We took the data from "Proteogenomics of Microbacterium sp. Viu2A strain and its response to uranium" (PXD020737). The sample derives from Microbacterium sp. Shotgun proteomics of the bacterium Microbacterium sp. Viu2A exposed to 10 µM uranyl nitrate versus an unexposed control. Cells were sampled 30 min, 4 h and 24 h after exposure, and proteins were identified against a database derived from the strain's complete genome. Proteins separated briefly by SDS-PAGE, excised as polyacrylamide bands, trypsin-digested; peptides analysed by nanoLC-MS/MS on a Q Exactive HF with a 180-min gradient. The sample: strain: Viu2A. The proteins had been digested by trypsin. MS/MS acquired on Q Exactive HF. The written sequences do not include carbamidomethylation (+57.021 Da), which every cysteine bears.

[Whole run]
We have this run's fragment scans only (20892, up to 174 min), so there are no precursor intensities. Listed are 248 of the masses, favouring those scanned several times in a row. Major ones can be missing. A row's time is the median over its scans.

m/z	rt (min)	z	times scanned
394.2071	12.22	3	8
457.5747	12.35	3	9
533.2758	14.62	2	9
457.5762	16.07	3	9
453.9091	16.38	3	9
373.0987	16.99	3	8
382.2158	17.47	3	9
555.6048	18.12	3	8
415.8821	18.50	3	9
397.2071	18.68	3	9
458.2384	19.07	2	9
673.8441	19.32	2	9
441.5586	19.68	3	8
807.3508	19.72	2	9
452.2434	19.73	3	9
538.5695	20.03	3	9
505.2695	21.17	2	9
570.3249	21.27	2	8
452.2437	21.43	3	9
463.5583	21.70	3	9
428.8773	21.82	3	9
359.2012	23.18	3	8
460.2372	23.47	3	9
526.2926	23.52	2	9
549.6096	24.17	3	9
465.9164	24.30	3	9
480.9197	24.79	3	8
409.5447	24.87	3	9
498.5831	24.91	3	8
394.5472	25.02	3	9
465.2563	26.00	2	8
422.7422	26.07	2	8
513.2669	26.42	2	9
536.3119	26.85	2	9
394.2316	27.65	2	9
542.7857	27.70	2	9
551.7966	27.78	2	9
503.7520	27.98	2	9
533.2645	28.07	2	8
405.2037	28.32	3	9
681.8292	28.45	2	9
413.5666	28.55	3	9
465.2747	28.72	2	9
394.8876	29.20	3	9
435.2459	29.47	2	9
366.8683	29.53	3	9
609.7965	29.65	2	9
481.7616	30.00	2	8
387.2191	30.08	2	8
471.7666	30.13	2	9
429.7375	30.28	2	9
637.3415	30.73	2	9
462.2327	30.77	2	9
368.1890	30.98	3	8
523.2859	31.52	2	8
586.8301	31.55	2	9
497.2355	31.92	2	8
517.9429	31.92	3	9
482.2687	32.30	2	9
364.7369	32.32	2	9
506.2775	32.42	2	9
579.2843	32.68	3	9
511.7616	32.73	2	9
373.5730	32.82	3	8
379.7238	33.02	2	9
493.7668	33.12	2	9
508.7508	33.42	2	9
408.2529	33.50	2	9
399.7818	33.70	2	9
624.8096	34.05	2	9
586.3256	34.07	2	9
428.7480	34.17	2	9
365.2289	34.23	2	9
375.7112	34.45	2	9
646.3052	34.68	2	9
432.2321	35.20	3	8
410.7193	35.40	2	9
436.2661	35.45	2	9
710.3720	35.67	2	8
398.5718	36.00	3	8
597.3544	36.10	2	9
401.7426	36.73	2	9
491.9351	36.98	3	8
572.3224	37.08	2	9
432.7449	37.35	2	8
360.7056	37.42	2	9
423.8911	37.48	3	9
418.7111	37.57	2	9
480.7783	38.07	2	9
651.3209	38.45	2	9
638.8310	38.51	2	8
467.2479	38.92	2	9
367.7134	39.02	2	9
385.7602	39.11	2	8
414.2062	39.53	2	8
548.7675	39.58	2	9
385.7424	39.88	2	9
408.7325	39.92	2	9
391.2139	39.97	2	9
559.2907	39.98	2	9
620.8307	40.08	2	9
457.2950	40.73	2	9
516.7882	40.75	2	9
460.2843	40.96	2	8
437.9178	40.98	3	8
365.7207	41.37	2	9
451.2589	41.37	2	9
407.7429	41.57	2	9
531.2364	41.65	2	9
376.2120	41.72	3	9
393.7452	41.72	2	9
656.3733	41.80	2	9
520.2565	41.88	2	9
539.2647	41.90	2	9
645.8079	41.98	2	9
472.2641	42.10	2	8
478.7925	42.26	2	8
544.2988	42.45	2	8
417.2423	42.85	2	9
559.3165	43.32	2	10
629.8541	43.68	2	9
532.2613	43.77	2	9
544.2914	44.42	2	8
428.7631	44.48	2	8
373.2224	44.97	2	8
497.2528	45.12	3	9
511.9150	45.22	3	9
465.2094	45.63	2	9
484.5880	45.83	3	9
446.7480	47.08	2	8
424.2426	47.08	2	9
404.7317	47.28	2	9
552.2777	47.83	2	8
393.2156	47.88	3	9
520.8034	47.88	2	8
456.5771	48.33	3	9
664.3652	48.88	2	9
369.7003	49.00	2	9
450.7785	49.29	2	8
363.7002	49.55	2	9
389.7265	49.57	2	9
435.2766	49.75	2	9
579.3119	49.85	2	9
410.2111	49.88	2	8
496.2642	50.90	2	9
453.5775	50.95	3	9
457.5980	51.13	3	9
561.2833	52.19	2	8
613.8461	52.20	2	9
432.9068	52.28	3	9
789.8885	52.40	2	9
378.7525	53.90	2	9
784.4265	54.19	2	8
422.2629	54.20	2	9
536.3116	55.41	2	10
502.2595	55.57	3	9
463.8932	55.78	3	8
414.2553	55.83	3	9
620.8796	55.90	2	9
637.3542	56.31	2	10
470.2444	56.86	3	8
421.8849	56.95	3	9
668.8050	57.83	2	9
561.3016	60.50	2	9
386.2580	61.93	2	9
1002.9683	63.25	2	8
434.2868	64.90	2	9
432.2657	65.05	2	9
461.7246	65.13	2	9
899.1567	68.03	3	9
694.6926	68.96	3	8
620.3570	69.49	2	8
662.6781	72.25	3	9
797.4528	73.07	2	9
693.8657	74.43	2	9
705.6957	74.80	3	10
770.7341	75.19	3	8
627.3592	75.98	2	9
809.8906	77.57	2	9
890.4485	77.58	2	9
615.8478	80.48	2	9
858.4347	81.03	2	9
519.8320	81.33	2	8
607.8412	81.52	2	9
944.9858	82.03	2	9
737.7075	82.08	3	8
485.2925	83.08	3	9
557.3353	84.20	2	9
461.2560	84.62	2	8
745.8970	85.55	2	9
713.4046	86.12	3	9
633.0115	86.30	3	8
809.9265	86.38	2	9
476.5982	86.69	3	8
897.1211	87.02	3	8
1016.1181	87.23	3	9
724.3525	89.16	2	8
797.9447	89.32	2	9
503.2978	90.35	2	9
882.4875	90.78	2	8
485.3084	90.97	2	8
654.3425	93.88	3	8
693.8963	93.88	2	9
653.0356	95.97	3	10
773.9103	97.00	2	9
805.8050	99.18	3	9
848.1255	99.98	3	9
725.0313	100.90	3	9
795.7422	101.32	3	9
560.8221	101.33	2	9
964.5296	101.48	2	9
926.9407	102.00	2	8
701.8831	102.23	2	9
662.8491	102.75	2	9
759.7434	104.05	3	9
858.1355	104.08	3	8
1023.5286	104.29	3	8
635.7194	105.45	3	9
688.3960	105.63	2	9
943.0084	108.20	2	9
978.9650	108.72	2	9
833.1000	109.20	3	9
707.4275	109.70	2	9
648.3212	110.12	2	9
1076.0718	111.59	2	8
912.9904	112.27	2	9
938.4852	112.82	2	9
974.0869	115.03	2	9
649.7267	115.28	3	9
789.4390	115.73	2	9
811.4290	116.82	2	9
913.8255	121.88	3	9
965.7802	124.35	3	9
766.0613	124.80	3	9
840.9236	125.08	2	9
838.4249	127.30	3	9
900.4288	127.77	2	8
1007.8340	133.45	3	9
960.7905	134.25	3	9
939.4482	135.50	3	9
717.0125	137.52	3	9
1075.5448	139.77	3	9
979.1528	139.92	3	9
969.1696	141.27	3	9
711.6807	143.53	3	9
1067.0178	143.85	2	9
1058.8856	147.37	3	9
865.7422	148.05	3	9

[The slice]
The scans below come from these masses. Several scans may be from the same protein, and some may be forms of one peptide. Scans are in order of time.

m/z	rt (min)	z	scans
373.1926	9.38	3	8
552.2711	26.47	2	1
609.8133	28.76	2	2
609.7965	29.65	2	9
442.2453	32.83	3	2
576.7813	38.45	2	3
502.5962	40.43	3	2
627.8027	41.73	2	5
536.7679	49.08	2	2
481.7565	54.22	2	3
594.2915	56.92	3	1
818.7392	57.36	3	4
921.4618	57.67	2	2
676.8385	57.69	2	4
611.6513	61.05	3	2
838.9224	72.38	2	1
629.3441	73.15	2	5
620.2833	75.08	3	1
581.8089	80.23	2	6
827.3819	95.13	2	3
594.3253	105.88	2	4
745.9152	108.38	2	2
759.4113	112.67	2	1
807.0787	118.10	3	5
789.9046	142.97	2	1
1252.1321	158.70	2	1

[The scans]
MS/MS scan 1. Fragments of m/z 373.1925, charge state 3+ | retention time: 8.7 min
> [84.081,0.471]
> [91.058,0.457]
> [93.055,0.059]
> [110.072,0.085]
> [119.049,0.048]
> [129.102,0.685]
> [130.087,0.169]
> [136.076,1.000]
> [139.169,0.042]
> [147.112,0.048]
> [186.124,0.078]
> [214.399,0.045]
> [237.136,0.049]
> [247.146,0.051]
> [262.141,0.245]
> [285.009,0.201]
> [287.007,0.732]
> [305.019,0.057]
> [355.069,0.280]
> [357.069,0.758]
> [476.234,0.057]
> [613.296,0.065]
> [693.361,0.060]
Interpreted peaks:
- y(1) +K, 147.112
- y(2) +D, 262.141
- y(4) +VD, 476.234
- y(5) +H, 613.296
- y(1)-H2O, 129.102
- y(1)-NH3, 130.087
- immonium K-NH3, 84.081
- immonium H, 110.072
- immonium Y, 136.076
Shortlist:
1. YKNVHVDDK	0.99

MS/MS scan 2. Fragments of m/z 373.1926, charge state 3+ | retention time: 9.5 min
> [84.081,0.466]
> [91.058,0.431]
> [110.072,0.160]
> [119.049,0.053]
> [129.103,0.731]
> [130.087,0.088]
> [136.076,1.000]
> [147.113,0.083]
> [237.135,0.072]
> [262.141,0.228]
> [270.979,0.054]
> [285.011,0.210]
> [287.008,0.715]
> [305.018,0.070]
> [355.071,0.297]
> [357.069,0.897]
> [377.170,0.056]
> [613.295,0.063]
Same precursor as scan 1. The peaks in common include scan 1's y(1), y(2) and y(5).
Interpreted peaks:
- y(1) +K, 147.113
- y(2) +D, 262.141
- y(3) +D, 377.170
- y(5) +HV, 613.295
- y(1)-H2O, 129.103
- y(1)-NH3, 130.087
- immonium K-NH3, 84.081
- immonium H, 110.072
- immonium Y, 136.076
Shortlist:
1. YKNVHVDDK	0.99

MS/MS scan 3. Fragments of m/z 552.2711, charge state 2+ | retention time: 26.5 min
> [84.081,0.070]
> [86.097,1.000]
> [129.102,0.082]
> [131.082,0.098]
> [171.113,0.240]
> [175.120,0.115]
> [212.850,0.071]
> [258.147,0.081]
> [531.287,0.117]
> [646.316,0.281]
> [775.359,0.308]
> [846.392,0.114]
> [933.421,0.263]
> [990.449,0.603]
Interpreted peaks:
- y(1) +R, 175.120
- y(4) +NEL, 531.287
- y(5) +D, 646.316
- y(6) +E, 775.359
- y(7) +A, 846.392
- y(8) +S, 933.421
- y(9) +G, 990.449
- b(2) +IG, 171.113
- b(3) +S, 258.147
- immonium L/I, 86.097
Shortlist:
1. IGSAEDNELR	0.99

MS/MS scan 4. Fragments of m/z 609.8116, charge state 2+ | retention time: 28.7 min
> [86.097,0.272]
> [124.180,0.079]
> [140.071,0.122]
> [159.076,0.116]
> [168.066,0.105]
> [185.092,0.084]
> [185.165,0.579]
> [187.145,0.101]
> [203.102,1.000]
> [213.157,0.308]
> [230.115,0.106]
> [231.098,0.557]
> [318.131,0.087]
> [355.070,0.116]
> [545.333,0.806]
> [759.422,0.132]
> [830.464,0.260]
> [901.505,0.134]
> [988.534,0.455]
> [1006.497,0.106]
Interpreted peaks:
- y(5), 545.333
- y(7) +VD, 759.422
- y(8) +A, 830.464
- y(9) +A, 901.505
- y(10) +S, 988.534
- b(2) +TE, 231.098
- b(3) +S, 318.131
- a(2), 203.102
- int. SA, 159.076
- int. SAA, 230.115
Shortlist:
1. TESAAVDPTTVK	0.90

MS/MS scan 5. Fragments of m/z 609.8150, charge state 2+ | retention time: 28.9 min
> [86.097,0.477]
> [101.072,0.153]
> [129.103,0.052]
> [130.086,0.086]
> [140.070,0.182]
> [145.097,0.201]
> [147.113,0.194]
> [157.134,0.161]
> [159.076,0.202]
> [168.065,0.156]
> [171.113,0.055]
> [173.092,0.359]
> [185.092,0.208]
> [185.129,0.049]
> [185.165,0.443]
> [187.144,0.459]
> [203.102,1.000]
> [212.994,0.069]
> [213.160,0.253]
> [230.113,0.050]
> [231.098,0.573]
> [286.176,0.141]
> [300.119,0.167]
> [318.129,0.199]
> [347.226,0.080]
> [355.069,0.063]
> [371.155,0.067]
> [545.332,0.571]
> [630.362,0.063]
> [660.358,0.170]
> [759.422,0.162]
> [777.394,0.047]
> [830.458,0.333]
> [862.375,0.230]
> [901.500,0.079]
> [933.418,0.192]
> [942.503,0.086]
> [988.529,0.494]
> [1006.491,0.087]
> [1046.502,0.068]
The same precursor as scan 4 and at about the same time. The peaks in common include scan 4's b(2), b(3), y(5), y(7), y(8), y(9) and y(10).
Interpreted peaks:
- y(1) +K, 147.113
- y(3) +TV, 347.226
- y(5) +PT, 545.332
- y(6) +D, 660.358
- y(7) +V, 759.422
- y(8) +A, 830.458
- y(9) +A, 901.500
- y(10) +S, 988.529
- b(2) +TE, 231.098
- b(3) +S, 318.129
- y(1)-H2O, 129.103
- y(1)-NH3, 130.086
- b(3)-H2O, 300.119
- b(4)-H2O, 371.155
- a(2), 203.102
- int. SA, 159.076
- int. AV, 171.113
- int. SAA, 230.113
Shortlist:
1. TESAAVDPTTVK	0.99
Apparently also in the isolation window: TALAGEDDEAVK (2+, m/z 609.79): b(2) 173.092, b(3) 286.176, y(8) 862.375, y(9) 933.418, y(10) 1046.502

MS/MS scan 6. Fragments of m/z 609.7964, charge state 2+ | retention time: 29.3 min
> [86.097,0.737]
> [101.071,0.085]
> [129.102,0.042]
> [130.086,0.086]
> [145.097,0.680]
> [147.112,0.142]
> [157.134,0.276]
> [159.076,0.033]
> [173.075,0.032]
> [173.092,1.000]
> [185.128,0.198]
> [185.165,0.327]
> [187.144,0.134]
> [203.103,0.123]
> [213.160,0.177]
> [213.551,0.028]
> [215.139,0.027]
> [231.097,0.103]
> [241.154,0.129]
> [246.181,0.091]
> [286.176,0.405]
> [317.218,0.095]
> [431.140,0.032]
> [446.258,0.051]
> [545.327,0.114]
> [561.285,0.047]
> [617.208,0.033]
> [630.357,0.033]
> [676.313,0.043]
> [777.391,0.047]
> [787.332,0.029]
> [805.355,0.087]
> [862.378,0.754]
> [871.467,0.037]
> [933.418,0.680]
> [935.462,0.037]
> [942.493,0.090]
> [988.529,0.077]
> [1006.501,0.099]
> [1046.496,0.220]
Interpreted peaks:
- y(1) +K, 147.112
- y(2) +V, 246.181
- y(3) +A, 317.218
- y(4) +E, 446.258
- y(5) +D, 561.285
- y(6) +D, 676.313
- y(7) +E, 805.355
- y(8) +G, 862.378
- y(9) +A, 933.418
- y(10) +L, 1046.496
- b(2) +TA, 173.092
- b(3) +L, 286.176
- y(1)-H2O, 129.102
- y(1)-NH3, 130.086
- a(2), 145.097
- int. AL-CO, 157.134
- int. AL, 185.128
- int. DDEA, 431.140
- immonium L/I, 86.097
Shortlist:
1. TALAGEDDEAVK	0.99

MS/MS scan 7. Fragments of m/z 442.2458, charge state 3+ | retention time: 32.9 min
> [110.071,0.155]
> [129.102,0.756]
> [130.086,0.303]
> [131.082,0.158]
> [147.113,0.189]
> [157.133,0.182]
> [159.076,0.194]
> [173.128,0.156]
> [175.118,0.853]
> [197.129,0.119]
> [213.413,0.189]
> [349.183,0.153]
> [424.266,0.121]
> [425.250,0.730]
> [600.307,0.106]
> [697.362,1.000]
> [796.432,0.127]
Interpreted peaks:
- y(1) +K, 147.113
- y(6), 600.307
- y(7) +P, 697.362
- y(7)++, 349.183
- y(8) +V, 796.432
- b(2) +GT, 159.076
- y(1)-H2O, 129.102
- y(1)-NH3, 130.086
- a(2), 131.082
- int. VP, 197.129
- immonium H, 110.071
Shortlist:
1. GTGVLTVPGSHTAK	0.90

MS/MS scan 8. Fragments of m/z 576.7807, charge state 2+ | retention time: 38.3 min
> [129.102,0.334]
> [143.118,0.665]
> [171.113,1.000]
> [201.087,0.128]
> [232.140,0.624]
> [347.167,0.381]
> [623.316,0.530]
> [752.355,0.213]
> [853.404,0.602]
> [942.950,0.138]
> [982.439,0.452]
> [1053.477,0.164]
Interpreted peaks:
- y(2) +GR, 232.140
- y(3) +D, 347.167
- y(5) +YI, 623.316
- y(6) +E, 752.355
- y(7) +T, 853.404
- y(8) +E, 982.439
- y(9) +A, 1053.477
- b(2) +VA, 171.113
- a(2), 143.118
- int. AE, 201.087
Shortlist:
1. VAETEYIDGR	0.50
2. VAETEYLDGR	0.50

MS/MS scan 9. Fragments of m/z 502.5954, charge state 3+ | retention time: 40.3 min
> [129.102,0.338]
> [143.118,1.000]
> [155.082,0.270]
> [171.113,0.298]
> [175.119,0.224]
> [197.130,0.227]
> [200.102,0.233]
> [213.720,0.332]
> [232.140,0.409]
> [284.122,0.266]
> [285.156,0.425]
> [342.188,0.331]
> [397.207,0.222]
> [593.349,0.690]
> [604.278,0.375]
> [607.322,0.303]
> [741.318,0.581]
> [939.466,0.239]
Interpreted peaks:
- y(1) +R, 175.119
- y(2) +G, 232.140
- y(6), 741.318
- y(8) +VV, 939.466
- b(2) +AV, 171.113
- a(2), 143.118
- int. PG, 155.082
- int. VP, 197.130
- int. PGE, 284.122
- int. PGEI, 397.207
Shortlist:
1. AVPGEIVVHEQDGR	0.90

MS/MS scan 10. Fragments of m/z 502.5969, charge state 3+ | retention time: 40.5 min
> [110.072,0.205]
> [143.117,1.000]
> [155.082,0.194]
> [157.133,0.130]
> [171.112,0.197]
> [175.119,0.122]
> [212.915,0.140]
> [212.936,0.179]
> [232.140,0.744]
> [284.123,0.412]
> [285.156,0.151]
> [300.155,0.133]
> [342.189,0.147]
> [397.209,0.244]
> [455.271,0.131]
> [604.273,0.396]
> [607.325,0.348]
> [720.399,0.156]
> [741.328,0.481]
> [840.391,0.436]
The same precursor as scan 9 and at about the same time. The peaks in common include scan 9's b(2), y(1), y(2) and y(6).
Interpreted peaks:
- y(1) +R, 175.119
- y(2) +G, 232.140
- y(5) +EQD, 604.273
- y(6) +H, 741.328
- y(7) +V, 840.391
- b(2) +AV, 171.112
- a(2), 143.117
- int. PG, 155.082
- int. PGE, 284.123
- int. GEI, 300.155
- int. PGEI, 397.209
- immonium H, 110.072
Shortlist:
1. AVPGEIVVHEQDGR	0.90

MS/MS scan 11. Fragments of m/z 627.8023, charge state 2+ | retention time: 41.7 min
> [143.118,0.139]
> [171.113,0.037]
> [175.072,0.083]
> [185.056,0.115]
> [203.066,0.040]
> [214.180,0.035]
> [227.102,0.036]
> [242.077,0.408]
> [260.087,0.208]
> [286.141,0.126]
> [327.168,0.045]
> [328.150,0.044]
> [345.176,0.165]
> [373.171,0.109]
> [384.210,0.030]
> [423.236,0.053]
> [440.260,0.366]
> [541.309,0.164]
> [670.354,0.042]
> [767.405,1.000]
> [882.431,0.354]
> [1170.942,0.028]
Interpreted peaks:
- y(4), 440.260
- y(5) +T, 541.309
- y(6) +E, 670.354
- y(7) +P, 767.405
- y(7)++, 384.210
- y(8) +D, 882.431
- b(2) +DS, 203.066
- b(3) +G, 260.087
- b(4) +I, 373.171
- y(4)-NH3, 423.236
- y(6)-NH3++, 327.168
- b(2)-H2O, 185.056
- b(3)-H2O, 242.077
- a(2), 175.072
- a(4), 345.176
- int. GI-CO, 143.118
- int. GI, 171.113
- int. PE, 227.102
- int. GID, 286.141
- int. PET, 328.150
Shortlist:
1. DSGIDPETPPRA	0.99

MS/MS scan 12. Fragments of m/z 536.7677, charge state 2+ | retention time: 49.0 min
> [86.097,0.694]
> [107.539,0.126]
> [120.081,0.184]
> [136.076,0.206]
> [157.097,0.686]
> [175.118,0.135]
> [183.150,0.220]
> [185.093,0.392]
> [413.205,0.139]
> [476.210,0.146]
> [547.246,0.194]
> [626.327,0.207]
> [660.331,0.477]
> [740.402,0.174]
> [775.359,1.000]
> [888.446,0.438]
Interpreted peaks:
- y(1) +R, 175.118
- y(4) +DEG, 476.210
- y(5) +A, 547.246
- y(6) +L, 660.331
- y(7) +D, 775.359
- y(8) +I, 888.446
- b(2) +SP, 185.093
- b(4) +ID, 413.205
- a(2), 157.097
- immonium L/I, 86.097
Shortlist:
1. SPIDLADEGR	0.99

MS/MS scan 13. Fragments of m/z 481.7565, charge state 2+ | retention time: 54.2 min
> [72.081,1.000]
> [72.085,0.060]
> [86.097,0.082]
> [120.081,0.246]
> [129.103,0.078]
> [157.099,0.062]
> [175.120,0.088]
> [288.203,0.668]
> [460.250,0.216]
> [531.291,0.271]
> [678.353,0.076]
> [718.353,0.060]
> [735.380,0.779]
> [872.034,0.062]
Interpreted peaks:
- y(1) +R, 175.120
- y(2) +L, 288.203
- y(4) +GD, 460.250
- y(5) +A, 531.291
- y(6) +F, 678.353
- y(7) +G, 735.380
- y(7)-NH3, 718.353
- immonium V, 72.081
- immonium L/I, 86.097
- immonium F, 120.081
Shortlist:
1. AGVGFAGDLR	0.99

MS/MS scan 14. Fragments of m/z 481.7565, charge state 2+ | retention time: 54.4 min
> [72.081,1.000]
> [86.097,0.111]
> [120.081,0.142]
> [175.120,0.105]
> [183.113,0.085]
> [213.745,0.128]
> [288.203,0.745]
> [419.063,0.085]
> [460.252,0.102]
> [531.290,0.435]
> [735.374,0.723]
Same precursor as scan 13 and at about the same time. Recurring here: that scan's y(1), y(2), y(4), y(5) and y(7).
Interpreted peaks:
- y(1) +R, 175.120
- y(2) +L, 288.203
- y(4) +GD, 460.252
- y(5) +A, 531.290
- y(7) +GF, 735.374
- immonium V, 72.081
- immonium L/I, 86.097
- immonium F, 120.081
Shortlist:
1. AGVGFAGDLR	0.99

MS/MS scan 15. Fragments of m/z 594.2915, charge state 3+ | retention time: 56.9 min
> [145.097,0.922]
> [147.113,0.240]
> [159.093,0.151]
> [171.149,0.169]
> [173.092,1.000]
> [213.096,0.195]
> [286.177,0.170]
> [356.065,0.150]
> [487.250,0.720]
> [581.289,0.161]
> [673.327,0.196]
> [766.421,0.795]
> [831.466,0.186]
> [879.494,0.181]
Relative to scan 6, the neutral mass is about 562.27 Da heavier. Shared peaks include that scan's b(2), b(3) and y(1). Moved by the same mass: scan 6's y(3) to 879.494 (y(8) here).
Interpreted peaks:
- y(1) +K, 147.113
- y(5), 581.289
- y(8) +AVK, 879.494
- b(2) +TA, 173.092
- b(3) +L, 286.177
- a(2), 145.097
Shortlist:
1. TALAGEDDEAVKTAFDK	0.90

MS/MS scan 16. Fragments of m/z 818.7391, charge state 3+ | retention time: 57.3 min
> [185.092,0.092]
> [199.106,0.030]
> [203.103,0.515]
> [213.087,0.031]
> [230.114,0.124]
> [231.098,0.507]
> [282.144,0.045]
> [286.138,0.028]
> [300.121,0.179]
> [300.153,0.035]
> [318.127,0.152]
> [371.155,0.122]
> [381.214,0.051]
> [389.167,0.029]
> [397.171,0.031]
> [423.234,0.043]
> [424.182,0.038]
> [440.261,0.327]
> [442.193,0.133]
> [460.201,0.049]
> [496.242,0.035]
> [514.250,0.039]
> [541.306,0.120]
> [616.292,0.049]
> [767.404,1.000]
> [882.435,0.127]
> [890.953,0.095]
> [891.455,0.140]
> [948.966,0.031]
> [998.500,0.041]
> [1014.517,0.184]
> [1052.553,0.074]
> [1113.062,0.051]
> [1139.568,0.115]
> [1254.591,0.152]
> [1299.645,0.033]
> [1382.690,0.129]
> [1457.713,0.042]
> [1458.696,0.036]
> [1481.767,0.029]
Against scan 11, this peptide measures about 1199.61 Da heavier. The peaks in common include that scan's y(4), y(5), y(7) and y(8).
Interpreted peaks:
- y(4), 440.261
- y(5) +T, 541.306
- y(7) +PE, 767.404
- y(8) +D, 882.435
- y(10) +GI, 1052.553
- y(11) +S, 1139.568
- y(12) +D, 1254.591
- y(13) +K, 1382.690
- y(14) +V, 1481.767
- y(17)++ +PTT, 890.953
- b(2) +TE, 231.098
- b(3) +S, 318.127
- b(4) +A, 389.167
- b(5) +A, 460.201
- y(4)-NH3, 423.234
- b(2)-H2O, 213.087
- b(3)-H2O, 300.121
- b(4)-H2O, 371.155
- b(5)-H2O, 442.193
- a(2), 203.103
- int. PT, 199.106
- int. SAA, 230.114
- int. PTT-H2O, 282.144
- int. AVD, 286.138
- int. PTT, 300.153
- y(17)++ isotope, 891.455
Shortlist:
1. TESAAVDPTTVKDSGIDPETPPRA	0.99

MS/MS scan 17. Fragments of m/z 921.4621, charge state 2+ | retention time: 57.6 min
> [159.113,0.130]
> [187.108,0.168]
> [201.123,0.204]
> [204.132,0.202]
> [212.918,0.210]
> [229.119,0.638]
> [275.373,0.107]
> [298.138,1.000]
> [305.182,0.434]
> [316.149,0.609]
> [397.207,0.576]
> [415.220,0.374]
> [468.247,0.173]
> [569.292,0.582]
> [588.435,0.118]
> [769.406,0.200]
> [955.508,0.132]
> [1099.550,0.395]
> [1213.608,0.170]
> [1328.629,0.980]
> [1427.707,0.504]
Interpreted peaks:
- y(2) +GK, 204.132
- y(3) +T, 305.182
- y(4) +Y, 468.247
- y(5) +T, 569.292
- y(7) +TV, 769.406
- y(9) +SV, 955.508
- y(11) +GS, 1099.550
- y(12) +N, 1213.608
- y(13) +D, 1328.629
- y(14) +V, 1427.707
- b(2) +VE, 229.119
- b(3) +S, 316.149
- b(4) +V, 415.220
- y(2)-NH3, 187.108
- b(3)-H2O, 298.138
- b(4)-H2O, 397.207
- a(2), 201.123
Shortlist:
1. VESVVDNGSSVTVTYTGK	0.99

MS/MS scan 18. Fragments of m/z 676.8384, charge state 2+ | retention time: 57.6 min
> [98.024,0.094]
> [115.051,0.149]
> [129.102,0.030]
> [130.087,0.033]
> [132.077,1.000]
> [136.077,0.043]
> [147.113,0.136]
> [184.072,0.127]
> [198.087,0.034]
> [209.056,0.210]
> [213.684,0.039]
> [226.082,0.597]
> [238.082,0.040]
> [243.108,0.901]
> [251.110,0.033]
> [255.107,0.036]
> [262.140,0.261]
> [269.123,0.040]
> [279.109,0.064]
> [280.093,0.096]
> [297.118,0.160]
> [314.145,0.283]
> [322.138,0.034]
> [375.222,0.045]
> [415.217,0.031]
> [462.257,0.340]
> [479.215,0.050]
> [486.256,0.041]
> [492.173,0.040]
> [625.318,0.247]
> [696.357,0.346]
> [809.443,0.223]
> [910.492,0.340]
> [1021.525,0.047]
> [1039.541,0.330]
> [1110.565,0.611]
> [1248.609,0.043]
Interpreted peaks:
- y(1) +K, 147.113
- y(2) +D, 262.140
- y(3) +I, 375.222
- y(4) +S, 462.257
- y(5) +Y, 625.318
- y(6) +A, 696.357
- y(7) +L, 809.443
- y(8) +T, 910.492
- y(9) +E, 1039.541
- y(10) +A, 1110.565
- b(2) +NQ, 243.108
- b(3) +A, 314.145
- y(1)-H2O, 129.102
- y(1)-NH3, 130.087
- y(9)-H2O, 1021.525
- b(2)-NH3, 226.082
- b(3)-NH3, 297.118
- int. AYS, 322.138
- int. AETL, 415.217
- int. YSID, 479.215
- immonium Y, 136.077
Shortlist:
1. NQAETLAYSIDK	0.99

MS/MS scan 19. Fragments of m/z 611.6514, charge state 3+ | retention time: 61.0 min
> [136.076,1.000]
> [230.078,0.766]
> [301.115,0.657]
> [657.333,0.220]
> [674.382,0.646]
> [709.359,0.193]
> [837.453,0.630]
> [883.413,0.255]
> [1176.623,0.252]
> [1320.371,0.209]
Interpreted peaks:
- y(5), 674.382
- y(6) +Y, 837.453
- y(9) +PEL, 1176.623
- b(2) +DN, 230.078
- b(3) +A, 301.115
- b(6) +LKD, 657.333
- b(8) +PE, 883.413
- immonium Y, 136.076
Shortlist:
1. DNALKDPELYEELRK	0.90

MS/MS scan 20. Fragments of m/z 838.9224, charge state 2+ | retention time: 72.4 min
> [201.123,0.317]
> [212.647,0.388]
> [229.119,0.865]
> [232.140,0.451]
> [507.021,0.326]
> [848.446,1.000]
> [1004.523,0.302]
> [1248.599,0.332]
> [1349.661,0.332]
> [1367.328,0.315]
Interpreted peaks:
- y(2) +GR, 232.140
- y(8), 848.446
- y(10) +GV, 1004.523
- y(12) +DE, 1248.599
- y(13) +T, 1349.661
- b(2) +VE, 229.119
- a(2), 201.123
Shortlist:
1. VEVTDEGVTVTLSDGR	0.90

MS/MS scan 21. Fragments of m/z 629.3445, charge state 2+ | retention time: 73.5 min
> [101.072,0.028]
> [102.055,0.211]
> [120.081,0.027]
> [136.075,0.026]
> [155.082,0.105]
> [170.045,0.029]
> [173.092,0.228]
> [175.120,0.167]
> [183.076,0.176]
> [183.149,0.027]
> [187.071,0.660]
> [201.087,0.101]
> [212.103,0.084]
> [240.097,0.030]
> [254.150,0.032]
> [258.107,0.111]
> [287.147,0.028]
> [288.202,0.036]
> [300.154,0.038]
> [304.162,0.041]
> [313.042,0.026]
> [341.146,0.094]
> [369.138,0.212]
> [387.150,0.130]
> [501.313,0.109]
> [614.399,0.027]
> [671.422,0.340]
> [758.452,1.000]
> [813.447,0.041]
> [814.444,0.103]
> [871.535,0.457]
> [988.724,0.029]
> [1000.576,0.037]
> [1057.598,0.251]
Interpreted peaks:
- y(1) +R, 175.120
- y(2) +L, 288.202
- y(4) +NV, 501.313
- y(5) +L, 614.399
- y(6) +G, 671.422
- y(7) +S, 758.452
- y(8) +I, 871.535
- y(9) +E, 1000.576
- y(10) +G, 1057.598
- b(2) +EA, 201.087
- b(3) +G, 258.107
- b(4) +E, 387.150
- b(2)-H2O, 183.076
- b(3)-H2O, 240.097
- b(4)-H2O, 369.138
- a(1), 102.055
- a(2), 173.092
- int. GE, 187.071
- int. GEI, 300.154
Shortlist:
1. EAGEISGLNVLR	0.99

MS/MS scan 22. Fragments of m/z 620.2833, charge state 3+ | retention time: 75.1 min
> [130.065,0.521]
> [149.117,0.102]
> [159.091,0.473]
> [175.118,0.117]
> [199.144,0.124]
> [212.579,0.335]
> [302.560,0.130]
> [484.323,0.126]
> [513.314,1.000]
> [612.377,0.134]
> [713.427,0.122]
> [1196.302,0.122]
Interpreted peaks:
- y(1) +R, 175.118
- y(4) +PQL, 513.314
- y(5) +V, 612.377
- y(6) +T, 713.427
- immonium W, 159.091
Shortlist:
1. GGEHGDYEDWTVPQLR	0.90

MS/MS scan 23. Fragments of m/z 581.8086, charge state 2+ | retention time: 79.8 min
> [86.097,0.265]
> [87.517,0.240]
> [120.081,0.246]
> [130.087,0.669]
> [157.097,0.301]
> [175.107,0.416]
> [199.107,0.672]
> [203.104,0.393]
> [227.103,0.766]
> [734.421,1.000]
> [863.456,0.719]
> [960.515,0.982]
Interpreted peaks:
- y(6), 734.421
- y(7) +E, 863.456
- y(8) +P, 960.515
- b(2) +TT, 203.104
- a(2), 175.107
- int. TP, 199.107
- int. PE, 227.103
- immonium L/I, 86.097
- immonium F, 120.081
Shortlist:
1. TTPEFLEGLR	0.90

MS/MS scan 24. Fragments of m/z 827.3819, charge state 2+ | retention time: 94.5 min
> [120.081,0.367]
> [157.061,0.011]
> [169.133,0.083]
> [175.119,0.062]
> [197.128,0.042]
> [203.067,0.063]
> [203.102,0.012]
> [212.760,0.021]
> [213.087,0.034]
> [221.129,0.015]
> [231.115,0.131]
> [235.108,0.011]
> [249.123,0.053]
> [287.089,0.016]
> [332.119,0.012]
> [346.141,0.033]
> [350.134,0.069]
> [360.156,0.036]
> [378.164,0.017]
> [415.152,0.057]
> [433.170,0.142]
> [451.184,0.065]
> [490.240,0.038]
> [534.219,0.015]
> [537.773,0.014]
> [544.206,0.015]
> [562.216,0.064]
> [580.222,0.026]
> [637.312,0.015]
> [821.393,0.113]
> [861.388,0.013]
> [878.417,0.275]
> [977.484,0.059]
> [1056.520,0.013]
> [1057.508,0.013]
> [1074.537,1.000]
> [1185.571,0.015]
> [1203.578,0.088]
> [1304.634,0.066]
Interpreted peaks:
- y(1) +R, 175.119
- y(3) +WE, 490.240
- y(4) +F, 637.312
- y(6) +PS, 821.393
- y(7) +G, 878.417
- y(8) +V, 977.484
- y(9) +P, 1074.537
- y(9)++, 537.773
- y(10) +E, 1203.578
- y(11) +T, 1304.634
- b(2) +SD, 203.067
- b(3) +F, 350.134
- b(4) +T, 451.184
- b(5) +E, 580.222
- y(7)-NH3, 861.388
- y(9)-H2O, 1056.520
- y(9)-NH3, 1057.508
- y(10)-H2O, 1185.571
- b(3)-H2O, 332.119
- b(4)-H2O, 433.170
- b(5)-H2O, 562.216
- int. PV-CO, 169.133
- int. PV, 197.128
- int. FT-CO, 221.129
- int. FT-H2O, 231.115
- int. SF, 235.108
- int. FT, 249.123
- int. FTE-H2O, 360.156
- int. FTE, 378.164
- immonium F, 120.081
Shortlist:
1. SDFTEPVGPSFWER	0.99

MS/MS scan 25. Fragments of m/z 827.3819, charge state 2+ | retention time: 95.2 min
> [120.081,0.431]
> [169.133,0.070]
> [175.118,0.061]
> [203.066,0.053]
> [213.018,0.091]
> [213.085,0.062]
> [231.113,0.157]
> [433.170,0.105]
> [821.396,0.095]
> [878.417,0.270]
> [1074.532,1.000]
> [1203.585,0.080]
The same precursor as scan 24. Shared peaks include scan 24's b(2), y(1), y(6), y(7), y(9) and y(10).
Interpreted peaks:
- y(1) +R, 175.118
- y(6), 821.396
- y(7) +G, 878.417
- y(9) +PV, 1074.532
- y(10) +E, 1203.585
- b(2) +SD, 203.066
- b(4)-H2O, 433.170
- immonium F, 120.081
Shortlist:
1. SDFTEPVGPSFWER	0.90

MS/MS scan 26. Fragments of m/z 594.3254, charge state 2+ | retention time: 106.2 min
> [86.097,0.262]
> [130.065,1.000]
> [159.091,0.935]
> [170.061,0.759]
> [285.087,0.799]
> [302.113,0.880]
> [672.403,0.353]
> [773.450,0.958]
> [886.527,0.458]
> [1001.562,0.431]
Interpreted peaks:
- y(6), 672.403
- y(7) +T, 773.450
- y(8) +L, 886.527
- y(9) +D, 1001.562
- b(2) +WD, 302.113
- immonium L/I, 86.097
- immonium W, 159.091
Shortlist:
1. WDLTALELAR	0.90

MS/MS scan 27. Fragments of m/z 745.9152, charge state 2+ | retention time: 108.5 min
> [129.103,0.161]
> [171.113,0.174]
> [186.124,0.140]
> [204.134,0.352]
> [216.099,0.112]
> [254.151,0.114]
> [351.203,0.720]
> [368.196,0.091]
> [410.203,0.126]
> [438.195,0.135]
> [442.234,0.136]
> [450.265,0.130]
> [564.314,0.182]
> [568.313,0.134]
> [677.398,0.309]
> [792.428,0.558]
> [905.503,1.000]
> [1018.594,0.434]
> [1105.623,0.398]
Interpreted peaks:
- y(2) +GK, 204.134
- y(3) +F, 351.203
- y(5) +NV, 564.314
- y(6) +I, 677.398
- y(7) +D, 792.428
- y(8) +L, 905.503
- y(9) +L, 1018.594
- y(10) +S, 1105.623
- b(2) +LG, 171.113
- y(1)-H2O, 129.103
- y(2)-H2O, 186.124
- b(3)-H2O, 254.151
- b(4)-H2O, 368.196
- b(6)-H2O, 568.313
- int. TN, 216.099
Shortlist:
1. LGTNSLLDINVFGK	0.99

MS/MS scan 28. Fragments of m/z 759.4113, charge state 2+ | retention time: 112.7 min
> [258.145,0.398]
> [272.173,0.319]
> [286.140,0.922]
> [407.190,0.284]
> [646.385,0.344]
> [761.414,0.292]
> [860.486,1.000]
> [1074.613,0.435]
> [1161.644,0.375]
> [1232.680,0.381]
Interpreted peaks:
- y(6), 646.385
- y(7) +D, 761.414
- y(8) +V, 860.486
- y(10) +TI, 1074.613
- y(11) +S, 1161.644
- y(12) +A, 1232.680
- b(3) +DGI, 286.140
- a(3), 258.145
Shortlist:
1. DGIASTIVDATSLVR	0.90

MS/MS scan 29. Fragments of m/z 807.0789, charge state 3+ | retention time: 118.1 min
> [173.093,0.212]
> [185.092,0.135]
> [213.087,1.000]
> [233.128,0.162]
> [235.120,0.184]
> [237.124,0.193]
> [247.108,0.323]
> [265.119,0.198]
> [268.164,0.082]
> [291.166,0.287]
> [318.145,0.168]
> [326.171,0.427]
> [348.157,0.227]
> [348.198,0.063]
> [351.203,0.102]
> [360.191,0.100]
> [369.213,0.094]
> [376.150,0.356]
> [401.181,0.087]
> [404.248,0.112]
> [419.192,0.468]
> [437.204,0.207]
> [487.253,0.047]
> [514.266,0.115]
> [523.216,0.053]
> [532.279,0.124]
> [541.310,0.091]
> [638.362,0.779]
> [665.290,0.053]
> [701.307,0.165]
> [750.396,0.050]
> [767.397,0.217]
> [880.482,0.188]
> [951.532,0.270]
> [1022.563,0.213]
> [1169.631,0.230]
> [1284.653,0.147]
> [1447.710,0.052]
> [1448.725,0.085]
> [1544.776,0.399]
Interpreted peaks:
- y(3) +SGK, 291.166
- y(4) +I, 404.248
- y(5) +H, 541.310
- y(6) +P, 638.362
- y(7) +E, 767.397
- y(8) +L, 880.482
- y(9) +A, 951.532
- y(10) +A, 1022.563
- y(11) +F, 1169.631
- y(12) +D, 1284.653
- y(13) +Y, 1447.710
- y(14) +P, 1544.776
- b(2) +AT, 173.093
- b(4) +YT, 437.204
- b(3)-H2O, 318.145
- b(4)-H2O, 419.192
- b(5)-H2O, 532.279
- int. PD-CO, 185.092
- int. PD, 213.087
- int. PH, 235.120
- int. TY-CO, 237.124
- int. TY-H2O, 247.108
- int. TY, 265.119
- int. LPD, 326.171
- int. PYD, 376.150
- int. PYDF, 523.216
- int. PYDFAA, 665.290
- y(13) isotope, 1448.725
Shortlist:
1. ATYTLPDLPYDFAALEPHISGK	0.99

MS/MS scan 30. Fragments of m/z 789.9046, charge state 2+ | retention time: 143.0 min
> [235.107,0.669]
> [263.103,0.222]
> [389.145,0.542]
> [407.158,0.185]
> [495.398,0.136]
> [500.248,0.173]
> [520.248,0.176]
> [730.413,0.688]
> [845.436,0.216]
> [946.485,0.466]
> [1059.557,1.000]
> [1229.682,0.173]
Interpreted peaks:
- y(6), 730.413
- y(7) +D, 845.436
- y(8) +T, 946.485
- y(9) +I, 1059.557
- y(11) +GI, 1229.682
- b(2) +DF, 263.103
- b(4) +SG, 407.158
- b(5) +I, 520.248
- b(4)-H2O, 389.145
- a(2), 235.107
- int. DIRD, 500.248
Shortlist:
1. DFSGIITDIRDDLV	0.99

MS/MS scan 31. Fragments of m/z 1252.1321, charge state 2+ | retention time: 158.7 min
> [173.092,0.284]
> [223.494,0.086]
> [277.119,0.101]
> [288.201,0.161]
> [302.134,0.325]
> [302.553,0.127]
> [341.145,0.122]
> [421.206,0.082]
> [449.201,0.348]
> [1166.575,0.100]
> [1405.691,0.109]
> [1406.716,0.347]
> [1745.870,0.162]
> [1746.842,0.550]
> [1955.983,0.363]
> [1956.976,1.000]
Interpreted peaks:
- y(2) +LR, 288.201
- y(10), 1166.575
- y(13) +PAA, 1405.691
- y(16) +PEN, 1745.870
- y(18) +PL, 1955.983
- b(2) +TA, 173.092
- b(3) +E, 302.134
- b(4) +F, 449.201
- a(4), 421.206
- int. EF, 277.119
- int. PEN, 341.145
Shortlist:
1. TAEFVPLPENPAAFVSGMLEDLR	0.90

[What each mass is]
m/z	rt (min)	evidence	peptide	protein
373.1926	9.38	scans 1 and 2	YKNVHVDDK	sdhA
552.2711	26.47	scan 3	IGSAEDNELR	FHA domain-containing protein (A0AAJ5VA24)
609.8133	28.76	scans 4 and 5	TESAAVDPTTVK	tatA
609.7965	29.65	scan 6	TALAGEDDEAVK	dnaK
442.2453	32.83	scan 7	GTGVLTVPGSHTAK	Protoporphyrinogen oxidase (A0A4Y4BBJ8)
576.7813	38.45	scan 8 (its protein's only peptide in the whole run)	VAETEYIDGR (I or L uncertain)	Glutamate synthase subunit beta (A0ACD4BB32) (rests on one peptide)
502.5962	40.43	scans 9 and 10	AVPGEIVVHEQDGR	Transcription antitermination factor NusB (A0AAJ6ARH7)
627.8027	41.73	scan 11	DSGIDPETPPRA	tatA
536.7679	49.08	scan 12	SPIDLADEGR	Transcription antitermination factor NusB (A0AAJ6ARH7)
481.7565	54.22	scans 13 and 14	AGVGFAGDLR	NAD(P)-dependent oxidoreductase (A0A4Y4B7C3)
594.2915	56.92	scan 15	TALAGEDDEAVKTAFDK	dnaK
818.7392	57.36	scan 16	TESAAVDPTTVKDSGIDPETPPRA	tatA
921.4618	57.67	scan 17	VESVVDNGSSVTVTYTGK	lpdA
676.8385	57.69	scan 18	NQAETLAYSIDK	dnaK
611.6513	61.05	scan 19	DNALKDPELYEELRK	Rho termination factor N-terminal domain-containing protein (A0ACD4B505)
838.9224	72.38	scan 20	VEVTDEGVTVTLSDGR	NAD(P)H-quinone dehydrogenase (A0AAD3ZYS6)
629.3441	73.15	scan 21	EAGEISGLNVLR	dnaK
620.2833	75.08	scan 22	GGEHGDYEDWTVPQLR	Rho termination factor N-terminal domain-containing protein (A0ACD4B505)
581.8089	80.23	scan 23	TTPEFLEGLR	GntR family transcriptional regulator (A0AAJ6AP43)
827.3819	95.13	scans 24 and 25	SDFTEPVGPSFWER	Cytochrome bc1 complex Rieske iron-sulfur subunit (A0AAD3X840)
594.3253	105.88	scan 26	WDLTALELAR	lpdA
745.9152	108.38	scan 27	LGTNSLLDINVFGK	sdhA
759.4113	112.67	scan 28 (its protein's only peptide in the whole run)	DGIASTIVDATSLVR	L-threonylcarbamoyladenylate synthase (A0ACD4B1X4) (rests on one peptide)
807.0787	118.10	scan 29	ATYTLPDLPYDFAALEPHISGK	Superoxide dismutase (A0ACD4B9N3)
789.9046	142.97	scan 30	DFSGIITDIRDDLV	3-hydroxyisobutyrate dehydrogenase (A0A4Y4B6D2)
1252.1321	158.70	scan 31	TAEFVPLPENPAAFVSGMLEDLR	sdhA

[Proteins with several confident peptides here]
- Scans 1, 2, 27 and 31: 3 peptides of Succinate dehydrogenase flavoprotein subunit (sdhA, A0A4Y4B7Z2, Microbacterium maritypicum). These scans cover residues 409-422, 434-456 and 502-510 of its 608 residues.
- Scans 4, 5, 11 and 16: 3 peptides of Sec-independent protein translocase protein TatA (tatA, A0AAJ5VE51, Microbacterium maritypicum). These scans cover residues 55-78 of its 78 residues.
- Scans 6, 15, 18 and 21: 4 peptides of Molecular chaperone DnaK (dnaK, A0ACD4B5A9, Microbacterium maritypicum). These scans cover residues 132-143, 513-524 and 550-566 of its 621 residues.
- Scans 9, 10 and 12: 2 peptides of Transcription antitermination factor NusB (PWF71_08155, A0AAJ6ARH7, Microbacterium maritypicum). These scans cover residues 335-348 and 453-462 of its 499 residues.
- Scans 17 and 26: 2 peptides of Dihydrolipoyl dehydrogenase (lpdA, A0ACD4B9U1, Microbacterium maritypicum). These scans cover residues 235-252 and 430-439 of its 465 residues.
- Scans 19 and 22: 2 peptides of Rho termination factor N-terminal domain-containing protein (NMQ05_15330, A0ACD4B505, Microbacterium maritypicum). These scans cover residues 6-20 and 47-62 of its 88 residues.